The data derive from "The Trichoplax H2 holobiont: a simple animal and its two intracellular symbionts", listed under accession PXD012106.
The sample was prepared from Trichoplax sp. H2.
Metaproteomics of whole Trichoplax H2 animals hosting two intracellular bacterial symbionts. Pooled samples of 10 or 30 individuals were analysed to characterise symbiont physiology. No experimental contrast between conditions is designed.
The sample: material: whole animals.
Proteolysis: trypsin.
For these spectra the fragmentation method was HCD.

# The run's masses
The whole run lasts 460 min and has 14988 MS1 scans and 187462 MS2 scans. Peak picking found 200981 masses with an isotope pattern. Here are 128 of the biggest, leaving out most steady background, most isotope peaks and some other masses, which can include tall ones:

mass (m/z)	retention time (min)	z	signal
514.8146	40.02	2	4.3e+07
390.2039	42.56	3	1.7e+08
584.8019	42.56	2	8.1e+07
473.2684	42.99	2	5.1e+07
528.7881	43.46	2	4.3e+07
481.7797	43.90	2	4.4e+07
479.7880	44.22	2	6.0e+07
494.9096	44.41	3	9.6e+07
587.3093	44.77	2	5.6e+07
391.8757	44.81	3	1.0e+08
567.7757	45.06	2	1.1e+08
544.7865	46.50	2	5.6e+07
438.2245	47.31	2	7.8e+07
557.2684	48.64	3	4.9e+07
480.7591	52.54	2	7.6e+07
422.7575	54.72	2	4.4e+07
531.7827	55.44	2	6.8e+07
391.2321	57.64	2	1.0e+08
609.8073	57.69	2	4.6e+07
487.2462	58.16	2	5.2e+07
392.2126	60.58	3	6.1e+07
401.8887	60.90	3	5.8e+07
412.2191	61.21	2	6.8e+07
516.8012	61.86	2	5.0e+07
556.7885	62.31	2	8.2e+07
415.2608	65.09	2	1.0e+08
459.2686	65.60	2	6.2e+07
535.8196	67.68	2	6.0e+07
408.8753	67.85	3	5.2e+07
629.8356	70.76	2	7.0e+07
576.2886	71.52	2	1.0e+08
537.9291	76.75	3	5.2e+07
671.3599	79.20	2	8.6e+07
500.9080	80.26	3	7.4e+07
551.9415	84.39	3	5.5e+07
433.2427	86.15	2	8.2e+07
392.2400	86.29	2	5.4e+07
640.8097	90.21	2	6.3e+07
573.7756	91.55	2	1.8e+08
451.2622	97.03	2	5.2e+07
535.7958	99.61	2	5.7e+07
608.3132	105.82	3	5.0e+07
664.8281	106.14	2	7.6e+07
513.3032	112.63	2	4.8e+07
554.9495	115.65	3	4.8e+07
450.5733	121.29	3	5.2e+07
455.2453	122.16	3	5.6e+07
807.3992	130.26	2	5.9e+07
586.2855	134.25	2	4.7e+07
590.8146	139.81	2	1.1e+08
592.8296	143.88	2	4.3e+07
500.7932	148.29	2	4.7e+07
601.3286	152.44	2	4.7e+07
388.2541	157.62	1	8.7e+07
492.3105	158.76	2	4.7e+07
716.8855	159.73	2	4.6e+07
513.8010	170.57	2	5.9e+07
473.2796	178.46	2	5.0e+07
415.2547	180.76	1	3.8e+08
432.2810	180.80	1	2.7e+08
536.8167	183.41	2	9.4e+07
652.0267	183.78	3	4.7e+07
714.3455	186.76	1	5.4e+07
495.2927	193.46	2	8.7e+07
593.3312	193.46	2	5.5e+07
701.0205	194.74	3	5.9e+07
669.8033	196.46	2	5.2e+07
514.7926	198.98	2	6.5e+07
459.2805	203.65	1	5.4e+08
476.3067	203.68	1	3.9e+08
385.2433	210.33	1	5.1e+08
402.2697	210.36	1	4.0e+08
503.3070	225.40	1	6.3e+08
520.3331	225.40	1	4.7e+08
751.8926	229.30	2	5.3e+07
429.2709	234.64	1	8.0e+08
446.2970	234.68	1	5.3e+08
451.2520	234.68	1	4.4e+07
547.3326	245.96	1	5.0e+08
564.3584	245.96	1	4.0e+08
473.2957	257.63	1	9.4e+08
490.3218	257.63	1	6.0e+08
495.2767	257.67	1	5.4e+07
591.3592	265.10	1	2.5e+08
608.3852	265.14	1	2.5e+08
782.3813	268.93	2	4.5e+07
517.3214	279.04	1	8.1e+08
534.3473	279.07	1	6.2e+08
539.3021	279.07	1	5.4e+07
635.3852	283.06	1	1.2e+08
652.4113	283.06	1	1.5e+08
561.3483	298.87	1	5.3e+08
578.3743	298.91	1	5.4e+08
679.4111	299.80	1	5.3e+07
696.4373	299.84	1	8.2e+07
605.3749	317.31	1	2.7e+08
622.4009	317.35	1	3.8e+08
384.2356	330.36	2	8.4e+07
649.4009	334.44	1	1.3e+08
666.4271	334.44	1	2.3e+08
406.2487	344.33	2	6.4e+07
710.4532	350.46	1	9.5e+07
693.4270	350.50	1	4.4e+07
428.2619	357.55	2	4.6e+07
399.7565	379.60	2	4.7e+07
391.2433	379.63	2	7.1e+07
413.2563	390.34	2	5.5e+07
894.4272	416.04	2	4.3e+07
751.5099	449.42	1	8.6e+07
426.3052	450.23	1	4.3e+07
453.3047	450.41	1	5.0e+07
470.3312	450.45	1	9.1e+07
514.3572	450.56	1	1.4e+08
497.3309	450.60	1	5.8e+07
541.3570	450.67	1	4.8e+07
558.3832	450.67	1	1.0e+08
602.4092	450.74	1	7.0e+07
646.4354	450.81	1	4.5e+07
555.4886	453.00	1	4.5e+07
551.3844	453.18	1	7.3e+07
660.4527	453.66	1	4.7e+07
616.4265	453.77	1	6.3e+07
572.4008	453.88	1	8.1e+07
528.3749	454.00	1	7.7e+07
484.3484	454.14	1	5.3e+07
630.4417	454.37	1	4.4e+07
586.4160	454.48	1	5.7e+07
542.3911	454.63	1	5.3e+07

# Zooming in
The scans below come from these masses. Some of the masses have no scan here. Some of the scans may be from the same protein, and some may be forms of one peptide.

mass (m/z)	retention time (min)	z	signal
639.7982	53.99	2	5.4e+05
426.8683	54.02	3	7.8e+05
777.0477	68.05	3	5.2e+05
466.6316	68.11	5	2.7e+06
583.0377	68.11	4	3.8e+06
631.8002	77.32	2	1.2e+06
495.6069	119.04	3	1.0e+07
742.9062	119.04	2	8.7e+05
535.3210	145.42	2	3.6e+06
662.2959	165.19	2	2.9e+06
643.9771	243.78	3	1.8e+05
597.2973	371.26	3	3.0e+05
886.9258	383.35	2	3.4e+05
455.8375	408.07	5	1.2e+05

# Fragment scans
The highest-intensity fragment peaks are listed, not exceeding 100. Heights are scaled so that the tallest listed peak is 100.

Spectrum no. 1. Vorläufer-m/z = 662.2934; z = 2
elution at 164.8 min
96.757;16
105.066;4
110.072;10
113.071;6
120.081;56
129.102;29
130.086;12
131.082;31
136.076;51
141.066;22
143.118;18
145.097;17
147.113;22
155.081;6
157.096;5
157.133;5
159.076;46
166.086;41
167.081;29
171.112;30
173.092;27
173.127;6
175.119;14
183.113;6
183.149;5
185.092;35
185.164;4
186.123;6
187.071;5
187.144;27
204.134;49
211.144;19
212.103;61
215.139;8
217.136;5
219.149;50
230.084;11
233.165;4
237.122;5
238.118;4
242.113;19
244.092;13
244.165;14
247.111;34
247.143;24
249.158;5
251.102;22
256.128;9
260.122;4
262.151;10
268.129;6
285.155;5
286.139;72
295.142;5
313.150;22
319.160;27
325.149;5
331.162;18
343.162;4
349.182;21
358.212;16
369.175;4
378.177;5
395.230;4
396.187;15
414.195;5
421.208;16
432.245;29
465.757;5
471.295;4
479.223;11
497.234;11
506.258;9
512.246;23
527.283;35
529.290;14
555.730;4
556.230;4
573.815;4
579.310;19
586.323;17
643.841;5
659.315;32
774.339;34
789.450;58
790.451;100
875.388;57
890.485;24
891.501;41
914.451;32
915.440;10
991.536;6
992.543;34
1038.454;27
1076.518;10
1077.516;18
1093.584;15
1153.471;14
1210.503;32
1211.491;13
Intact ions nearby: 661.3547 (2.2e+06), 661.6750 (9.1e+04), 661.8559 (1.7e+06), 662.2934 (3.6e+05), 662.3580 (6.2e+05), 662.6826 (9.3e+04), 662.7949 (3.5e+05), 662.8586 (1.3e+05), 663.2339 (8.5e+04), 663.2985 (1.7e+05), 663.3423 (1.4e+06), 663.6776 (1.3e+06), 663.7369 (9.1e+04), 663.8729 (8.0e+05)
Interpreted peaks:
ion	m/z
imm F	120.081
imm Y	136.076
a2	143.118
b2	171.112
y1	175.119
y2	262.151
b3-18	268.129
b3	286.139
y3	349.182
y4	512.246
y5	659.315
y6	774.339
y7	875.388
y8	1038.454
y9	1153.471
y10	1210.503
Rank 1: IGDYTDFYSSR
Reliability: confident, 99%
Source protein: Fumarylacetoacetase (TRIADDRAFT_49733, B3RHY9, Trichoplax adhaerens)

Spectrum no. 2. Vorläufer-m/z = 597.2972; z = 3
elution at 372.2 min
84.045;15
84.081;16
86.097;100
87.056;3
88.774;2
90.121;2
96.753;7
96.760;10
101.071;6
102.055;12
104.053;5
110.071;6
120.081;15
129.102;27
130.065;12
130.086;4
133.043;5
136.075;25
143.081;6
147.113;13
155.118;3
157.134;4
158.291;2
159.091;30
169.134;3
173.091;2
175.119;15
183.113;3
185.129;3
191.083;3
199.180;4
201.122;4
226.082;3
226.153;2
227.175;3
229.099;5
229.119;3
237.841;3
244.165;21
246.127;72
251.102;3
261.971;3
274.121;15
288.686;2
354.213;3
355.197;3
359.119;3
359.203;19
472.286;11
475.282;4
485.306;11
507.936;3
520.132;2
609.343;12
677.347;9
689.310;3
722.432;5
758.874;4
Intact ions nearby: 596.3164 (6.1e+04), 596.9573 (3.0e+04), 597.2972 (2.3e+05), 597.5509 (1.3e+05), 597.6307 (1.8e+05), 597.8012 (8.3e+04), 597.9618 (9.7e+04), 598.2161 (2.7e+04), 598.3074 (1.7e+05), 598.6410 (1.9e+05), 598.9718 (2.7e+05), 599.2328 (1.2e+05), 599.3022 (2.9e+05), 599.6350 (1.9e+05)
Interpreted peaks:
ion	m/z
imm Q-17	84.045
imm L/I	86.097
imm Q	101.071
imm M	104.053
imm H	110.071
a1	133.043
imm Y	136.075
y1	175.119
a2	246.127
int(YS)	251.102
b2	274.121
y3	359.203
y4	472.286
y8^2	475.282
y5	609.343
y12^2	677.347
y6	722.432
y13^2	758.874
Rank 1: C[+57.0215]LYSMADVQLHLPSR
Reliability: confident, 99%
Source protein: Fumarylacetoacetase (TRIADDRAFT_49733, B3RHY9, Trichoplax adhaerens)

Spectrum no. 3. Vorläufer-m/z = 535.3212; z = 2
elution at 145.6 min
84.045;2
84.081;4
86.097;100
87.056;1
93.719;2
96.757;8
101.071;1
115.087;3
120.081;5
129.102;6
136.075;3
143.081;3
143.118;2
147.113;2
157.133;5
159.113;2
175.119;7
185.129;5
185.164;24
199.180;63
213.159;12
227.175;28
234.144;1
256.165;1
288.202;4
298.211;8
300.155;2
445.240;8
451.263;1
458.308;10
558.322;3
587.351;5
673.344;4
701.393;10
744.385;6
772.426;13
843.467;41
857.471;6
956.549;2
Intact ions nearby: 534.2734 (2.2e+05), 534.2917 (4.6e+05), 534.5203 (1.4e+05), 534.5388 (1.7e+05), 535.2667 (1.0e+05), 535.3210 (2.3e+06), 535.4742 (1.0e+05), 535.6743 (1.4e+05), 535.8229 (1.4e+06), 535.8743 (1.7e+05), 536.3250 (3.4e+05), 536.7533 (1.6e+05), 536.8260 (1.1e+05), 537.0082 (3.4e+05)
Interpreted peaks:
ion	m/z
imm E-18	84.045
imm L/I	86.097
imm N	87.056
int(AA-28)	115.087
int(AA)	143.081
int(LA-28)	157.133
y1	175.119
int(LA)	185.129
a2	199.180
b2	227.175
int(LAA)	256.165
y2	288.202
b3	298.211
int(EGI)	300.155
y4	458.308
y5	587.351
y6	701.393
y7	772.426
y8	843.467
y9	956.549
Rank 1: LLAANEGIIR
Reliability: confident, 99%
Source protein: Fumarylacetoacetase (TRIADDRAFT_49733, B3RHY9, Trichoplax adhaerens)

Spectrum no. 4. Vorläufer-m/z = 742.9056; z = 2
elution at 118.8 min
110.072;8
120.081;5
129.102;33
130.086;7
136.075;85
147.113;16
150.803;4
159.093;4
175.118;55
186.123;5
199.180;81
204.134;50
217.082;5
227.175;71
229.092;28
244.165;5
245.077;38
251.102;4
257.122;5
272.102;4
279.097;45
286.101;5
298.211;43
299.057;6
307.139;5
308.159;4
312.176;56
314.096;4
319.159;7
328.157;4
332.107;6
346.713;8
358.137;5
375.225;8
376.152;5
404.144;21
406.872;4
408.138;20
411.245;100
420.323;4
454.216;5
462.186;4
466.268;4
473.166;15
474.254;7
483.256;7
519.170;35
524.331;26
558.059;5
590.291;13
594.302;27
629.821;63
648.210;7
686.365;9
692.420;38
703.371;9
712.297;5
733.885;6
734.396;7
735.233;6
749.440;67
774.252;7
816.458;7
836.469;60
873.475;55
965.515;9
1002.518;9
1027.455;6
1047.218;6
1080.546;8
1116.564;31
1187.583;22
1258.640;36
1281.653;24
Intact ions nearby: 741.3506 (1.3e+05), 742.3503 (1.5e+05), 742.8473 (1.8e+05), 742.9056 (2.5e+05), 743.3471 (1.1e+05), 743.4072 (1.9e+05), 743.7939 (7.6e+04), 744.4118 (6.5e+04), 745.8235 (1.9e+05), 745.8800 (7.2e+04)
Relative to scan 3, this peptide measures about 415.17 Da heavier. Recurring here: that scan's b2 and b3. Moved by the same mass: scan 3's y1 to 590.291 (y5 here), y2 to 703.371 (y6 here), y4 to 873.475 (y8 here), y5 to 1002.518 (y9 here), y6 to 1116.564 (y10 here).
Interpreted peaks:
ion	m/z
y1-18	129.102
y1-17	130.086
y1	147.113
y2-18	186.123
a2	199.180
y2	204.134
b2	227.175
int(AAN)	257.122
b3	298.211
y3	319.159
b5-17	466.268
y5	590.291
y11^2	594.302
y12^2	629.821
y13^2	686.365
y6	703.371
precursor-17^2	734.396
y7	816.458
y8	873.475
y9	1002.518
y10	1116.564
y11	1187.583
y12	1258.640
Rank 1: LLAANEGIIRDDGK
Reliability: confident, 99%
Source protein: Fumarylacetoacetase (TRIADDRAFT_49733, B3RHY9, Trichoplax adhaerens)

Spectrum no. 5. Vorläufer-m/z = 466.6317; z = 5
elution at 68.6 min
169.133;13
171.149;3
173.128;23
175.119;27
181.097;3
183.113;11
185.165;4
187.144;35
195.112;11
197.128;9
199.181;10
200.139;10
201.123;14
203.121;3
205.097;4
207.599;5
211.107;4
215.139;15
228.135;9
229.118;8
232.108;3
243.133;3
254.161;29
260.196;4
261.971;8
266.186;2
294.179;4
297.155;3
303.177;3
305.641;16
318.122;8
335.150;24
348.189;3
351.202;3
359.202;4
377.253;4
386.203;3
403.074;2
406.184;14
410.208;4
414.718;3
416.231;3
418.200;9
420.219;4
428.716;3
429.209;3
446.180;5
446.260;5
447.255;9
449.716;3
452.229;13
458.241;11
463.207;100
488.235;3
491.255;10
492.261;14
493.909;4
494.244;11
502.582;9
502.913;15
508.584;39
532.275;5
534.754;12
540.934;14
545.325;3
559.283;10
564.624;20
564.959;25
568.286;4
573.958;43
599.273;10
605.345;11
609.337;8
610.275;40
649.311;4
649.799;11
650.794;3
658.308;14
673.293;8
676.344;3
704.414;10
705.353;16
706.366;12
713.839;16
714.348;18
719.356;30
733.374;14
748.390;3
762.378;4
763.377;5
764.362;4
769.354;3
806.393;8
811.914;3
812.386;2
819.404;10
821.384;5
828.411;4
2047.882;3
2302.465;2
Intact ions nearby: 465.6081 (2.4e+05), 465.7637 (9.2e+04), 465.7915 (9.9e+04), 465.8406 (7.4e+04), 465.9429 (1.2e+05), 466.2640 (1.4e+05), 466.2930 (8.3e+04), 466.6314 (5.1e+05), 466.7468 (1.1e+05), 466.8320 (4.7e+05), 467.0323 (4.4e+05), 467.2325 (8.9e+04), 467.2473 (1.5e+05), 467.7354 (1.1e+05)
Interpreted peaks:
ion	m/z
int(PV-28)	169.133
y1	175.119
int(PP)	195.112
int(PV)	197.128
int(FG)	205.097
b3^2	207.599
y4^2	232.108
b2	254.161
int(PPV)	294.179
y5^2	305.641
y2-17	318.122
y2	335.150
y3	406.184
b7^2	428.716
y4-17	446.180
y8^2	452.229
y4	463.207
b13^3	508.584
b9^2	534.754
b14^3	540.934
b15^3	573.958
b5	599.273
y5	610.275
b11^2	649.799
b12^2	713.839
b13^2	762.378
y7	806.393
Rank 1: RPC[+57.0215]GQTRPDETKPPVFGAC[+57.0215]R
Reliability: confident, 99%
Source protein: Fumarylacetoacetase (TRIADDRAFT_49733, B3RHY9, Trichoplax adhaerens)

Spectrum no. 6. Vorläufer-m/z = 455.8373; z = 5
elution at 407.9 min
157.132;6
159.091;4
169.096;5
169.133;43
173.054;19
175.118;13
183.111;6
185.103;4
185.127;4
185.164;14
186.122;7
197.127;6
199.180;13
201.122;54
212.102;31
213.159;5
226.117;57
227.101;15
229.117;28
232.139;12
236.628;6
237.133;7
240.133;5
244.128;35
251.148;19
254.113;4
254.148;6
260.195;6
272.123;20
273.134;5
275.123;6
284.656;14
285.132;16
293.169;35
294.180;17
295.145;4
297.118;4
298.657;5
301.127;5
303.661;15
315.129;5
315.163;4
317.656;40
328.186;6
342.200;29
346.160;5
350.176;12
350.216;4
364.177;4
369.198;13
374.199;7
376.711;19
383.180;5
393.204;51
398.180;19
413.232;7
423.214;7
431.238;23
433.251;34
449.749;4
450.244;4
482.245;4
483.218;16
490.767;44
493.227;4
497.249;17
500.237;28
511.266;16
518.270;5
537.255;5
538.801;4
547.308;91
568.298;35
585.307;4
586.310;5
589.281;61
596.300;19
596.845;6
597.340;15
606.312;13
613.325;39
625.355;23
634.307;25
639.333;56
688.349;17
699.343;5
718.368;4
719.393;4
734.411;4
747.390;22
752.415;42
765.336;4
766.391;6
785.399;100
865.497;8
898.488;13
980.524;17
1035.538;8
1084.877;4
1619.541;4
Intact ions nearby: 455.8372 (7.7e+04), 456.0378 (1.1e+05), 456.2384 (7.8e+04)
Interpreted peaks:
ion	m/z
imm W	159.091
b2-17	169.096
y1	175.118
y3^2	185.103
b2	186.122
y2	232.139
int(PVG)	254.148
y5^2	295.145
int(ENA-18)	297.118
b6-17^2	298.657
int(ENA)	315.129
b3	315.163
int(VHL)	350.216
b7-17^2	364.177
y3	369.198
y7^2	393.204
int(PNW)	398.180
int(WVH)	423.214
y8^2	449.749
b5-17	483.218
int(PNWV)	497.249
b5	500.237
y13^3	511.266
y9^2	518.270
int(NWVH)	537.255
y5	589.281
b6-17	596.300
b6	613.325
int(PNWVH)	634.307
y6	688.349
int(PNWVHL)	747.390
y13^2	766.391
y7	785.399
y8	898.488
y9	1035.538
Rank 1: GKENALMPNWVHLPVGYHGR
Reliability: confident, 99%
Source protein: Fumarylacetoacetase (TRIADDRAFT_49733, B3RHY9, Trichoplax adhaerens)

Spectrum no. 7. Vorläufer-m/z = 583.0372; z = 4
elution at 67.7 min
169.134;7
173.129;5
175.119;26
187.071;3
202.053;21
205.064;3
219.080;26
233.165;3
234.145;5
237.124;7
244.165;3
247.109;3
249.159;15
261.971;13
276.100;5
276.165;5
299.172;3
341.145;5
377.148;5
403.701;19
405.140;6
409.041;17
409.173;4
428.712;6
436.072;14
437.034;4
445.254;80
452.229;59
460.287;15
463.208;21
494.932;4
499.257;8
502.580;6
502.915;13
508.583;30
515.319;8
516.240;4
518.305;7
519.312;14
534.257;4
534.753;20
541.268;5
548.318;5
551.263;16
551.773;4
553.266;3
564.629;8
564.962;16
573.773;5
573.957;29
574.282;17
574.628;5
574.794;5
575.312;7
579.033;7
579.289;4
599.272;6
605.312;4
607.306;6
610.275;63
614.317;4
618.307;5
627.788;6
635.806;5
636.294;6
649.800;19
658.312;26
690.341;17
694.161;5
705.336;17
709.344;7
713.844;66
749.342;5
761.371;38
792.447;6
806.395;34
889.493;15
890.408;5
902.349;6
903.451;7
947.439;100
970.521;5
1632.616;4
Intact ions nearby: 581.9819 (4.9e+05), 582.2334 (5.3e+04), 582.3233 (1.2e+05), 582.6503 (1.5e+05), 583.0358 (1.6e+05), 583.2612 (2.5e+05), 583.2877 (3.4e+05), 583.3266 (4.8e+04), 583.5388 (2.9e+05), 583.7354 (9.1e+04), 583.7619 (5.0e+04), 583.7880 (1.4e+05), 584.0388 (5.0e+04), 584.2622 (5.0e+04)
Same neutral mass as scan 5, in a different charge state. The peaks in common include that scan's b12^2, b13^3, b15^3, y1, y4, y5, y7 and y8^2.
Interpreted peaks:
ion	m/z
y1	175.119
y7^2	403.701
b7^2	428.712
y8^2	452.229
y4	463.208
b13^3	508.583
b9^2	534.753
b15^3	573.957
b5	599.272
y5	610.275
b11^2	649.800
b12-17^2	705.336
y6	709.344
b12^2	713.844
y7	806.395
y8	903.451
Rank 1: RPC[+57.0215]GQTRPDETKPPVFGAC[+57.0215]R
Reliability: confident, 99%
Source protein: Fumarylacetoacetase (TRIADDRAFT_49733, B3RHY9, Trichoplax adhaerens)

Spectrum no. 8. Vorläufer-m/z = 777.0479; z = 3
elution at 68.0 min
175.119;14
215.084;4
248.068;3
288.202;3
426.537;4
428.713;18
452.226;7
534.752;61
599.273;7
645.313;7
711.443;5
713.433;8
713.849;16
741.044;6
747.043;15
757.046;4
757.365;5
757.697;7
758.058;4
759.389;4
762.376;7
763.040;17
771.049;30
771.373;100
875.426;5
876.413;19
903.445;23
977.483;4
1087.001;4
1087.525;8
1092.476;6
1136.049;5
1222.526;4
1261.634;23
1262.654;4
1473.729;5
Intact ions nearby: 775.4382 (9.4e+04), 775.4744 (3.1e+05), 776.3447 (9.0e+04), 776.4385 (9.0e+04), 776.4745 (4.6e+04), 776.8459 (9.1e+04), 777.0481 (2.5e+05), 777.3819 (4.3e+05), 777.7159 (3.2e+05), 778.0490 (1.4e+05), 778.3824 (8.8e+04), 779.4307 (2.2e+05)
Same neutral mass as scan 5, at another charge. Recurring here: scan 5's b5, b7^2, b9^2, b12^2, b13^2, y1 and y8^2.
Interpreted peaks:
ion	m/z
y1	175.119
b7^2	428.713
y8^2	452.226
b9^2	534.752
b5	599.273
b12^2	713.849
b13^2	762.376
precursor-18^3	771.049
precursor-17^3	771.373
y8	903.445
y19^2	1087.001
y11	1261.634
y13	1473.729
Rank 1: RPC[+57.0215]GQTRPDETKPPVFGAC[+57.0215]R
Reliability: fairly confident, 90%
Source protein: Fumarylacetoacetase (TRIADDRAFT_49733, B3RHY9, Trichoplax adhaerens)

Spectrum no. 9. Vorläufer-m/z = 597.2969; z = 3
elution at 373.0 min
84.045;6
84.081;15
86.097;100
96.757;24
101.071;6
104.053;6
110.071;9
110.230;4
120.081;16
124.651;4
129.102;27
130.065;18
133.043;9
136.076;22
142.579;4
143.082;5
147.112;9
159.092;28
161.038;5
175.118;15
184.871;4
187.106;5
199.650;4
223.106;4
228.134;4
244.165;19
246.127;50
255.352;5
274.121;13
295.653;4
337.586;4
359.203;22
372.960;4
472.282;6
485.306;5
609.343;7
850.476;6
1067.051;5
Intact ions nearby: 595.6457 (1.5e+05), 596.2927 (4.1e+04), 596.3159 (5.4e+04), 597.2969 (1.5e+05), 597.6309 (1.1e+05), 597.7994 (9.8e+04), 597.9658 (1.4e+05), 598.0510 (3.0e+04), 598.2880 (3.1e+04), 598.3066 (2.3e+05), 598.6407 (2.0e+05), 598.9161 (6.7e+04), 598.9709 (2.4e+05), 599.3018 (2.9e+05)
Same precursor as scan 2. The peaks in common include that scan's b2, y1, y3, y4 and y5.
Interpreted peaks:
ion	m/z
imm Q-17	84.045
imm L/I	86.097
imm Q	101.071
imm M	104.053
imm H	110.071
a1	133.043
imm Y	136.076
y1	175.118
y4-17^2	228.134
a2	246.127
b2	274.121
y3	359.203
y4	472.282
y5	609.343
y7	850.476
Rank 1: C[+57.0215]LYSMADVQLHLPSR
Reliability: fairly confident, 90%
Source protein: Fumarylacetoacetase (TRIADDRAFT_49733, B3RHY9, Trichoplax adhaerens)

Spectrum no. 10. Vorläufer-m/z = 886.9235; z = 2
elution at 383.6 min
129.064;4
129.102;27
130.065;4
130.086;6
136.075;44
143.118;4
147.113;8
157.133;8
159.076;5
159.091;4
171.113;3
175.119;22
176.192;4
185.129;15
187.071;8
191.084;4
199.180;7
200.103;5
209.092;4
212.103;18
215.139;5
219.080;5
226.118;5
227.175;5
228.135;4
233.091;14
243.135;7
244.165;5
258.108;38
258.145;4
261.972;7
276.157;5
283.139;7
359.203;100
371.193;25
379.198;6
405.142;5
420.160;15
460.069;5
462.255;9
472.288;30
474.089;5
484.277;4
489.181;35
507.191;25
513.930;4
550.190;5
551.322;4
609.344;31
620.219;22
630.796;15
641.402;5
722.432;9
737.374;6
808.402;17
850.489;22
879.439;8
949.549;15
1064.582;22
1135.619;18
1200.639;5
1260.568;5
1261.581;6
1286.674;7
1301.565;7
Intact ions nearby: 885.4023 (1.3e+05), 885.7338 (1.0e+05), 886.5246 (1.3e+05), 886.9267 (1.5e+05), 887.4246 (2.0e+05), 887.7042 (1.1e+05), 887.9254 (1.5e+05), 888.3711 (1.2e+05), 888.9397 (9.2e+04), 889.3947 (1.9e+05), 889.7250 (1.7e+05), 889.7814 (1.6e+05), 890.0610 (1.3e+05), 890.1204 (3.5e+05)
Compared with scan 9, this peptide measures about 17.04 Da lighter. Recurring here: that scan's y1, y3, y4, y5 and y7.
Interpreted peaks:
ion	m/z
imm Y	136.075
int(AD-28)	159.076
y1	175.119
int(AD)	187.071
int(SM-28)	191.084
int(SM)	219.080
int(VQ)	228.135
y3	359.203
int(SMAD)	405.142
b3	420.160
y4	472.288
b4-18	489.181
b4	507.191
y5	609.344
b5-18	620.219
y6	722.432
y7	850.489
y8	949.549
y9	1064.582
y10	1135.619
b11	1301.565
Rank 1: C[+39.9949]LYSMADVQLHLPSR
Reliability: leaning, 70%
Source protein: Fumarylacetoacetase (TRIADDRAFT_49733, B3RHY9, Trichoplax adhaerens), if the peptide is right

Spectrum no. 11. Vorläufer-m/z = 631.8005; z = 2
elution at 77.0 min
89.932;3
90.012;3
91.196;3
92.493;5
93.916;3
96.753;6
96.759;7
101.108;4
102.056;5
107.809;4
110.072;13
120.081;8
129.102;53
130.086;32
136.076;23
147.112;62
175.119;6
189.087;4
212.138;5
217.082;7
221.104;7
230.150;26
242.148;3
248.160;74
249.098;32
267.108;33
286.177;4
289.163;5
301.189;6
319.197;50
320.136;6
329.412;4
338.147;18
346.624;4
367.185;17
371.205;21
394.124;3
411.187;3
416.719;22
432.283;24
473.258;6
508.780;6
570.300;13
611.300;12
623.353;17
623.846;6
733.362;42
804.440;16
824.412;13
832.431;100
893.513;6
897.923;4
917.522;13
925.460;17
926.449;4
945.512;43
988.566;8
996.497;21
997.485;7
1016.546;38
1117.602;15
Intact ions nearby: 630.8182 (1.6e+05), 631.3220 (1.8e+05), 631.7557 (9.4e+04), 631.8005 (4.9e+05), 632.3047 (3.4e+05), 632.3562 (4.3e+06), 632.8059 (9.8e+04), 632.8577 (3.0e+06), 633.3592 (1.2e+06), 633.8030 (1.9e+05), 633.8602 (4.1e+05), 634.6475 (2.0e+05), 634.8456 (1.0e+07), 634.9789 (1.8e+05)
Interpreted peaks:
ion	m/z
a1	102.056
imm H	110.072
imm F	120.081
y1	175.119
b2-18	249.098
b2	267.108
b3-18	320.136
b3	338.147
y5	611.300
y7	824.412
y8	925.460
y9	996.497
Rank 1: EHATNVGTMFR
Reliability: confident, 99%
Source protein: Fumarylacetoacetase (TRIADDRAFT_49733, B3RHY9, Trichoplax adhaerens)
Further peaks fit a co-eluting peptide: RVDQAYVIATK [z=2] - y1 147.112, y2 248.160, y3 319.197, b3 371.205, y4 432.283, b5 570.300, b6 733.362, b7 832.431, y8 893.513, b10 1117.602

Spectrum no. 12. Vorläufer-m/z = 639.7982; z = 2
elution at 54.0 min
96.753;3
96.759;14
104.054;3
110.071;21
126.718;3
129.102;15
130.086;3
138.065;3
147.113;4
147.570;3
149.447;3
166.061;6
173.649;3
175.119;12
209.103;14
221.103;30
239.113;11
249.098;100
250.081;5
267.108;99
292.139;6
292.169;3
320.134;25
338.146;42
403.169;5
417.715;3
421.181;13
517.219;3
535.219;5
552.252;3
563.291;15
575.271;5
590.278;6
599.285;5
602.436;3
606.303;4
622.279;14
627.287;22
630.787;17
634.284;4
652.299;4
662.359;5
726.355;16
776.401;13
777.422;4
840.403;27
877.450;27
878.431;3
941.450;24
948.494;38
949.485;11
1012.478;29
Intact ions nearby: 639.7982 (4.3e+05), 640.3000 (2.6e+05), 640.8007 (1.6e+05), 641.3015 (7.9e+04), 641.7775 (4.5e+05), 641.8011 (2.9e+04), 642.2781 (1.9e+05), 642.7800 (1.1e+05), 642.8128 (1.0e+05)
Relative to scan 11, this peptide measures about 16.00 Da heavier. Recurring here: scan 11's b2, b3 and y1. Moved by the same mass: that scan's y5 to 627.287, y7 to 840.403, y8 to 941.450, y9 to 1012.478.
Interpreted peaks:
ion	m/z
imm M	104.054
imm H	110.071
y1	175.119
int(HA)	209.103
a2	239.113
b2-18	249.098
b2	267.108
b3-18	320.134
b3	338.146
b4-18	421.181
b5-18	535.219
y4-18	552.252
y5-64	563.291
y10^2	575.271
y5	627.287
precursor-18^2	630.787
b6-18	634.284
b6	652.299
y6-64	662.359
y6	726.355
y7-64	776.401
y7	840.403
y8-64	877.450
y8	941.450
y9	1012.478
Rank 1: EHATNVGTM[+15.9949]FR
Reliability: confident, 99%
Source protein: Fumarylacetoacetase (TRIADDRAFT_49733, B3RHY9, Trichoplax adhaerens)

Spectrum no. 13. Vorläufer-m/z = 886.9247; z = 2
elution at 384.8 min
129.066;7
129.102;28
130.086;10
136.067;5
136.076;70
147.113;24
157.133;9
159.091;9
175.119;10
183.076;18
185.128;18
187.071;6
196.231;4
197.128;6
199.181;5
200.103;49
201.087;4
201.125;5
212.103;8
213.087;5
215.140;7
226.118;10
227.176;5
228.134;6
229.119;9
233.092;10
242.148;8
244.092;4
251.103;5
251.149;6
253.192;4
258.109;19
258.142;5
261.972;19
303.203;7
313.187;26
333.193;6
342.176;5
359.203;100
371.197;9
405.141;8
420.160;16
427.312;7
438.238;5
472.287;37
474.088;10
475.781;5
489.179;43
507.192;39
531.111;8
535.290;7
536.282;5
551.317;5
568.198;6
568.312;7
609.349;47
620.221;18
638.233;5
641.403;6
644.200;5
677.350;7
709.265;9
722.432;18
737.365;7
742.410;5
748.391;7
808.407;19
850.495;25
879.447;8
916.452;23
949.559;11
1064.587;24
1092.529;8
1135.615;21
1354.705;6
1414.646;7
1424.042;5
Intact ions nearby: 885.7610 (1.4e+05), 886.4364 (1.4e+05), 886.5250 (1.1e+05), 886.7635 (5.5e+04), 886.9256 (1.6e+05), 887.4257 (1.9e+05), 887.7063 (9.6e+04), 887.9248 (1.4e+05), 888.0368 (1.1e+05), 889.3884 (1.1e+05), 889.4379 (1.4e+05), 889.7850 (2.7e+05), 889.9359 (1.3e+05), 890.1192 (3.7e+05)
Against scan 9, this peptide measures about 17.03 Da lighter. The peaks in common include scan 9's y1, y3, y4, y5 and y7.
Interpreted peaks:
ion	m/z
imm Y	136.076
y1	175.119
int(AD)	187.071
int(VQ)	228.134
int(YS-18)	233.092
int(QL)	242.148
int(YS)	251.103
int(LH)	251.149
y3-17	342.176
y3	359.203
int(SMAD)	405.141
b3	420.160
y4	472.287
b4-18	489.179
b4	507.192
y10^2	568.312
y5	609.349
b5-18	620.221
b5	638.233
y12^2	677.350
b6	709.265
y6	722.432
y7	850.495
y8	949.559
y9	1064.587
y10	1135.615
b12	1414.646
Rank 1: C[+39.9949]LYSMADVQLHLPSR
Reliability: leaning, 70%
Source protein: Fumarylacetoacetase (TRIADDRAFT_49733, B3RHY9, Trichoplax adhaerens), if the peptide is right

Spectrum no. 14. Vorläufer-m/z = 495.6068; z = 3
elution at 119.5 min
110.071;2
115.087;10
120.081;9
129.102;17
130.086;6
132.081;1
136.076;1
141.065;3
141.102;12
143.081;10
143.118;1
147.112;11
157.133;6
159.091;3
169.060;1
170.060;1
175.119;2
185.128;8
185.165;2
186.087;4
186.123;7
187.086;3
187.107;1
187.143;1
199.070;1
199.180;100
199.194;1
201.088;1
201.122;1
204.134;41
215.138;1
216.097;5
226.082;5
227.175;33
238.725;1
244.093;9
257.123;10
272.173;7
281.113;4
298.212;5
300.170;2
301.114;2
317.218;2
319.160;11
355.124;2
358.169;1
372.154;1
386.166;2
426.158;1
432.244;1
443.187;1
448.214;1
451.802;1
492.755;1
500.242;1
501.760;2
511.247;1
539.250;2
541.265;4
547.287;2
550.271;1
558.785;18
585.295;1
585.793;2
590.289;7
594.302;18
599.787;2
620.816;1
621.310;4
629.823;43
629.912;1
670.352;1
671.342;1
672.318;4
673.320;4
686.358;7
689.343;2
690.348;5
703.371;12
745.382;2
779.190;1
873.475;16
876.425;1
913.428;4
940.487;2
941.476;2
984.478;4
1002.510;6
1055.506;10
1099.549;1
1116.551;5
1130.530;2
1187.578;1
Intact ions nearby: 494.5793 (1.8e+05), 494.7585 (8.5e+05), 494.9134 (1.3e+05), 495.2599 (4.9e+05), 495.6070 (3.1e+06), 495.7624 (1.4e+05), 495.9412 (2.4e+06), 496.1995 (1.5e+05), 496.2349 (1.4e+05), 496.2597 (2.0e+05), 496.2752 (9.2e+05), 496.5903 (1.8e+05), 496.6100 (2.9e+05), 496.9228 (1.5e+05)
The same neutral mass as scan 4, in a different charge state. Recurring here: that scan's y5, y6, y8, y9, y10, y11^2, y12^2 and y13^2.
Interpreted peaks:
ion	m/z
int(AA-28)	115.087
y1-18	129.102
y1-17	130.086
int(AA)	143.081
y1	147.112
int(LA-28)	157.133
int(LA)	185.128
int(AN)	186.087
y2-18	186.123
y2-17	187.107
a2	199.180
y2	204.134
int(NE-28)	216.097
int(NE-18)	226.082
b2	227.175
int(NE)	244.093
int(AAN)	257.123
b3	298.212
int(NEG)	301.114
y3	319.160
int(AANE)	386.166
y9-18^2	492.755
int(IRDD)	500.242
y9^2	501.760
y10-17^2	550.271
y10^2	558.785
y11-18^2	585.295
y11-17^2	585.793
y5	590.289
y11^2	594.302
y12-18^2	620.816
y12-17^2	621.310
y12^2	629.823
y13^2	686.358
y6	703.371
y8	873.475
y9	1002.510
y10	1116.551
Rank 1: LLAANEGIIRDDGK
Reliability: confident, 99%
Source protein: Fumarylacetoacetase (TRIADDRAFT_49733, B3RHY9, Trichoplax adhaerens)

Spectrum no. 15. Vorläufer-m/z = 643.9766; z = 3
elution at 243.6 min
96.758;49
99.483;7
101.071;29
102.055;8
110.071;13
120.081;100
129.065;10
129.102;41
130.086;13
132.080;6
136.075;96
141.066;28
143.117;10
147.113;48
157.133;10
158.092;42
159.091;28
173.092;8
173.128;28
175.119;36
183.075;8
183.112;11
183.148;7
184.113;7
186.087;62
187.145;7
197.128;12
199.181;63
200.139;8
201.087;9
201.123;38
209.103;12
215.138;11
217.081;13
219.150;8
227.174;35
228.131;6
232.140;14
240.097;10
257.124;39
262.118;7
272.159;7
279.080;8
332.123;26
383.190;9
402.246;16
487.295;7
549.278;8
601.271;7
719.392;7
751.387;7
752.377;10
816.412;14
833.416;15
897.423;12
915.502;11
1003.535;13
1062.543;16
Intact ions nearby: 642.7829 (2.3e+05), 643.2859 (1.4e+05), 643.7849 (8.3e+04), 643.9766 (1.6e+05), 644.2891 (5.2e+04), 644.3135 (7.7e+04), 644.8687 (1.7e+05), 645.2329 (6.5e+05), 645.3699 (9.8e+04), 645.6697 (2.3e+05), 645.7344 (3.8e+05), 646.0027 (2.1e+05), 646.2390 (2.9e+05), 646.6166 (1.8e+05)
Interpreted peaks:
ion	m/z
imm E	102.055
imm F	120.081
a2	158.092
y1	175.119
b2	186.087
y2	232.140
b3-17	240.097
b3	257.124
y7-18^2	383.190
y4	402.246
y5	549.278
y8	897.423
Rank 1: NAAVFNESSLNSFM[+15.9949]GLGR
Reliability: fairly confident, 90%
Source protein: Fumarylacetoacetase (TRIADDRAFT_49733, B3RHY9, Trichoplax adhaerens)

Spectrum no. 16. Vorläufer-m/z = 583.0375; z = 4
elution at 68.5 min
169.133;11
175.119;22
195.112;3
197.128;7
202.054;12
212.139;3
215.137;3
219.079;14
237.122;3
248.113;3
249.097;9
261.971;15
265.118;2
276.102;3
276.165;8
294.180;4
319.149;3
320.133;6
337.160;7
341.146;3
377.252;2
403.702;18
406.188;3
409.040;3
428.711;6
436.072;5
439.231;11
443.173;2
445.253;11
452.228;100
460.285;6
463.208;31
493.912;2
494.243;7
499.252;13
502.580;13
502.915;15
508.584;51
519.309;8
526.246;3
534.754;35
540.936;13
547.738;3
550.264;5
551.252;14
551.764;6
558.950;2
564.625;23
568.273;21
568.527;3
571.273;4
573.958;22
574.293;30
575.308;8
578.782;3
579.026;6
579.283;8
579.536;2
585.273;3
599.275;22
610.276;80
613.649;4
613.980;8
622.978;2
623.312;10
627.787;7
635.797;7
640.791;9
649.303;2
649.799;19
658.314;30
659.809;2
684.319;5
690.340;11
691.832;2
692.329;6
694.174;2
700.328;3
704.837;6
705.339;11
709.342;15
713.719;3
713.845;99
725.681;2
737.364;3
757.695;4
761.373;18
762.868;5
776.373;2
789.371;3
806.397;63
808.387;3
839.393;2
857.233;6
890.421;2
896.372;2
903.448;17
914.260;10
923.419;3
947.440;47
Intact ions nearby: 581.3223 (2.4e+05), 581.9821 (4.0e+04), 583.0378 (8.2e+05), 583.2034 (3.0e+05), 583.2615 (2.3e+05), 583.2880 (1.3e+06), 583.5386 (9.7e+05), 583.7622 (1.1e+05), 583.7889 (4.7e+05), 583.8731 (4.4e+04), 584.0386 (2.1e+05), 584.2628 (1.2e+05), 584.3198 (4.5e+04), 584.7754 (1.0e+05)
Same neutral mass as scan 8, at another charge and at about the same time. The peaks in common include that scan's b5, b7^2, b9^2, b12^2, y1, y8 and y8^2.
Interpreted peaks:
ion	m/z
int(PV-28)	169.133
y1	175.119
int(PP)	195.112
int(PV)	197.128
int(PPV)	294.180
y7^2	403.702
y3	406.188
b7^2	428.711
int(PC[+57.0215]GQ)	443.173
y8^2	452.228
y4	463.208
b13^3	508.584
b9^2	534.754
b14^3	540.936
a5	571.273
b15^3	573.958
b15^3 iso1	574.293
precursor-17^4	578.782
b5	599.275
y5	610.276
b16^3	622.978
b11-18^2	640.791
b11^2	649.799
b12-18^2	704.837
b12-17^2	705.339
y6	709.342
b12^2	713.845
y13^2	737.364
y7-17	789.371
y7	806.397
b7-17	839.393
y8	903.448
Rank 1: RPC[+57.0215]GQTRPDETKPPVFGAC[+57.0215]R
Reliability: confident, 99%
Source protein: Fumarylacetoacetase (TRIADDRAFT_49733, B3RHY9, Trichoplax adhaerens)

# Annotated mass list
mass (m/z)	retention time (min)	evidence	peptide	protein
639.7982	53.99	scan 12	EHATNVGTM[+15.9949]FR	Fumarylacetoacetase (B3RHY9)
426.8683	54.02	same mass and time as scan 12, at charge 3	EHATNVGTM[+15.9949]FR	Fumarylacetoacetase (B3RHY9)
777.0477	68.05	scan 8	RPC[+57.0215]GQTRPDETKPPVFGAC[+57.0215]R	Fumarylacetoacetase (B3RHY9)
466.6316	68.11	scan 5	RPC[+57.0215]GQTRPDETKPPVFGAC[+57.0215]R	Fumarylacetoacetase (B3RHY9)
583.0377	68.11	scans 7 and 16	RPC[+57.0215]GQTRPDETKPPVFGAC[+57.0215]R	Fumarylacetoacetase (B3RHY9)
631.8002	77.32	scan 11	EHATNVGTMFR	Fumarylacetoacetase (B3RHY9)
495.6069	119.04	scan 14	LLAANEGIIRDDGK	Fumarylacetoacetase (B3RHY9)
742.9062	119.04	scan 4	LLAANEGIIRDDGK	Fumarylacetoacetase (B3RHY9)
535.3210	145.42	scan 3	LLAANEGIIR	Fumarylacetoacetase (B3RHY9)
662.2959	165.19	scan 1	IGDYTDFYSSR	Fumarylacetoacetase (B3RHY9)
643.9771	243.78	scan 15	NAAVFNESSLNSFM[+15.9949]GLGR	Fumarylacetoacetase (B3RHY9)
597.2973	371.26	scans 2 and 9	C[+57.0215]LYSMADVQLHLPSR	Fumarylacetoacetase (B3RHY9)
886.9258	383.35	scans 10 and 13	C[+39.9949]LYSMADVQLHLPSR (uncertain)	Fumarylacetoacetase (B3RHY9), if the peptide is right
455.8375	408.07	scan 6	GKENALMPNWVHLPVGYHGR	Fumarylacetoacetase (B3RHY9)

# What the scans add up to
- Scans 1, 2, 3, 4, 5, 6, 7, 8, 9, 11, 12, 14, 15 and 16: 8 peptides of Fumarylacetoacetase (TRIADDRAFT_49733, B3RHY9, Trichoplax adhaerens). These scans cover residues 58-75, 88-101, 106-162 and 175-194 of its 414 residues. Scans 10 and 13 may belong here too.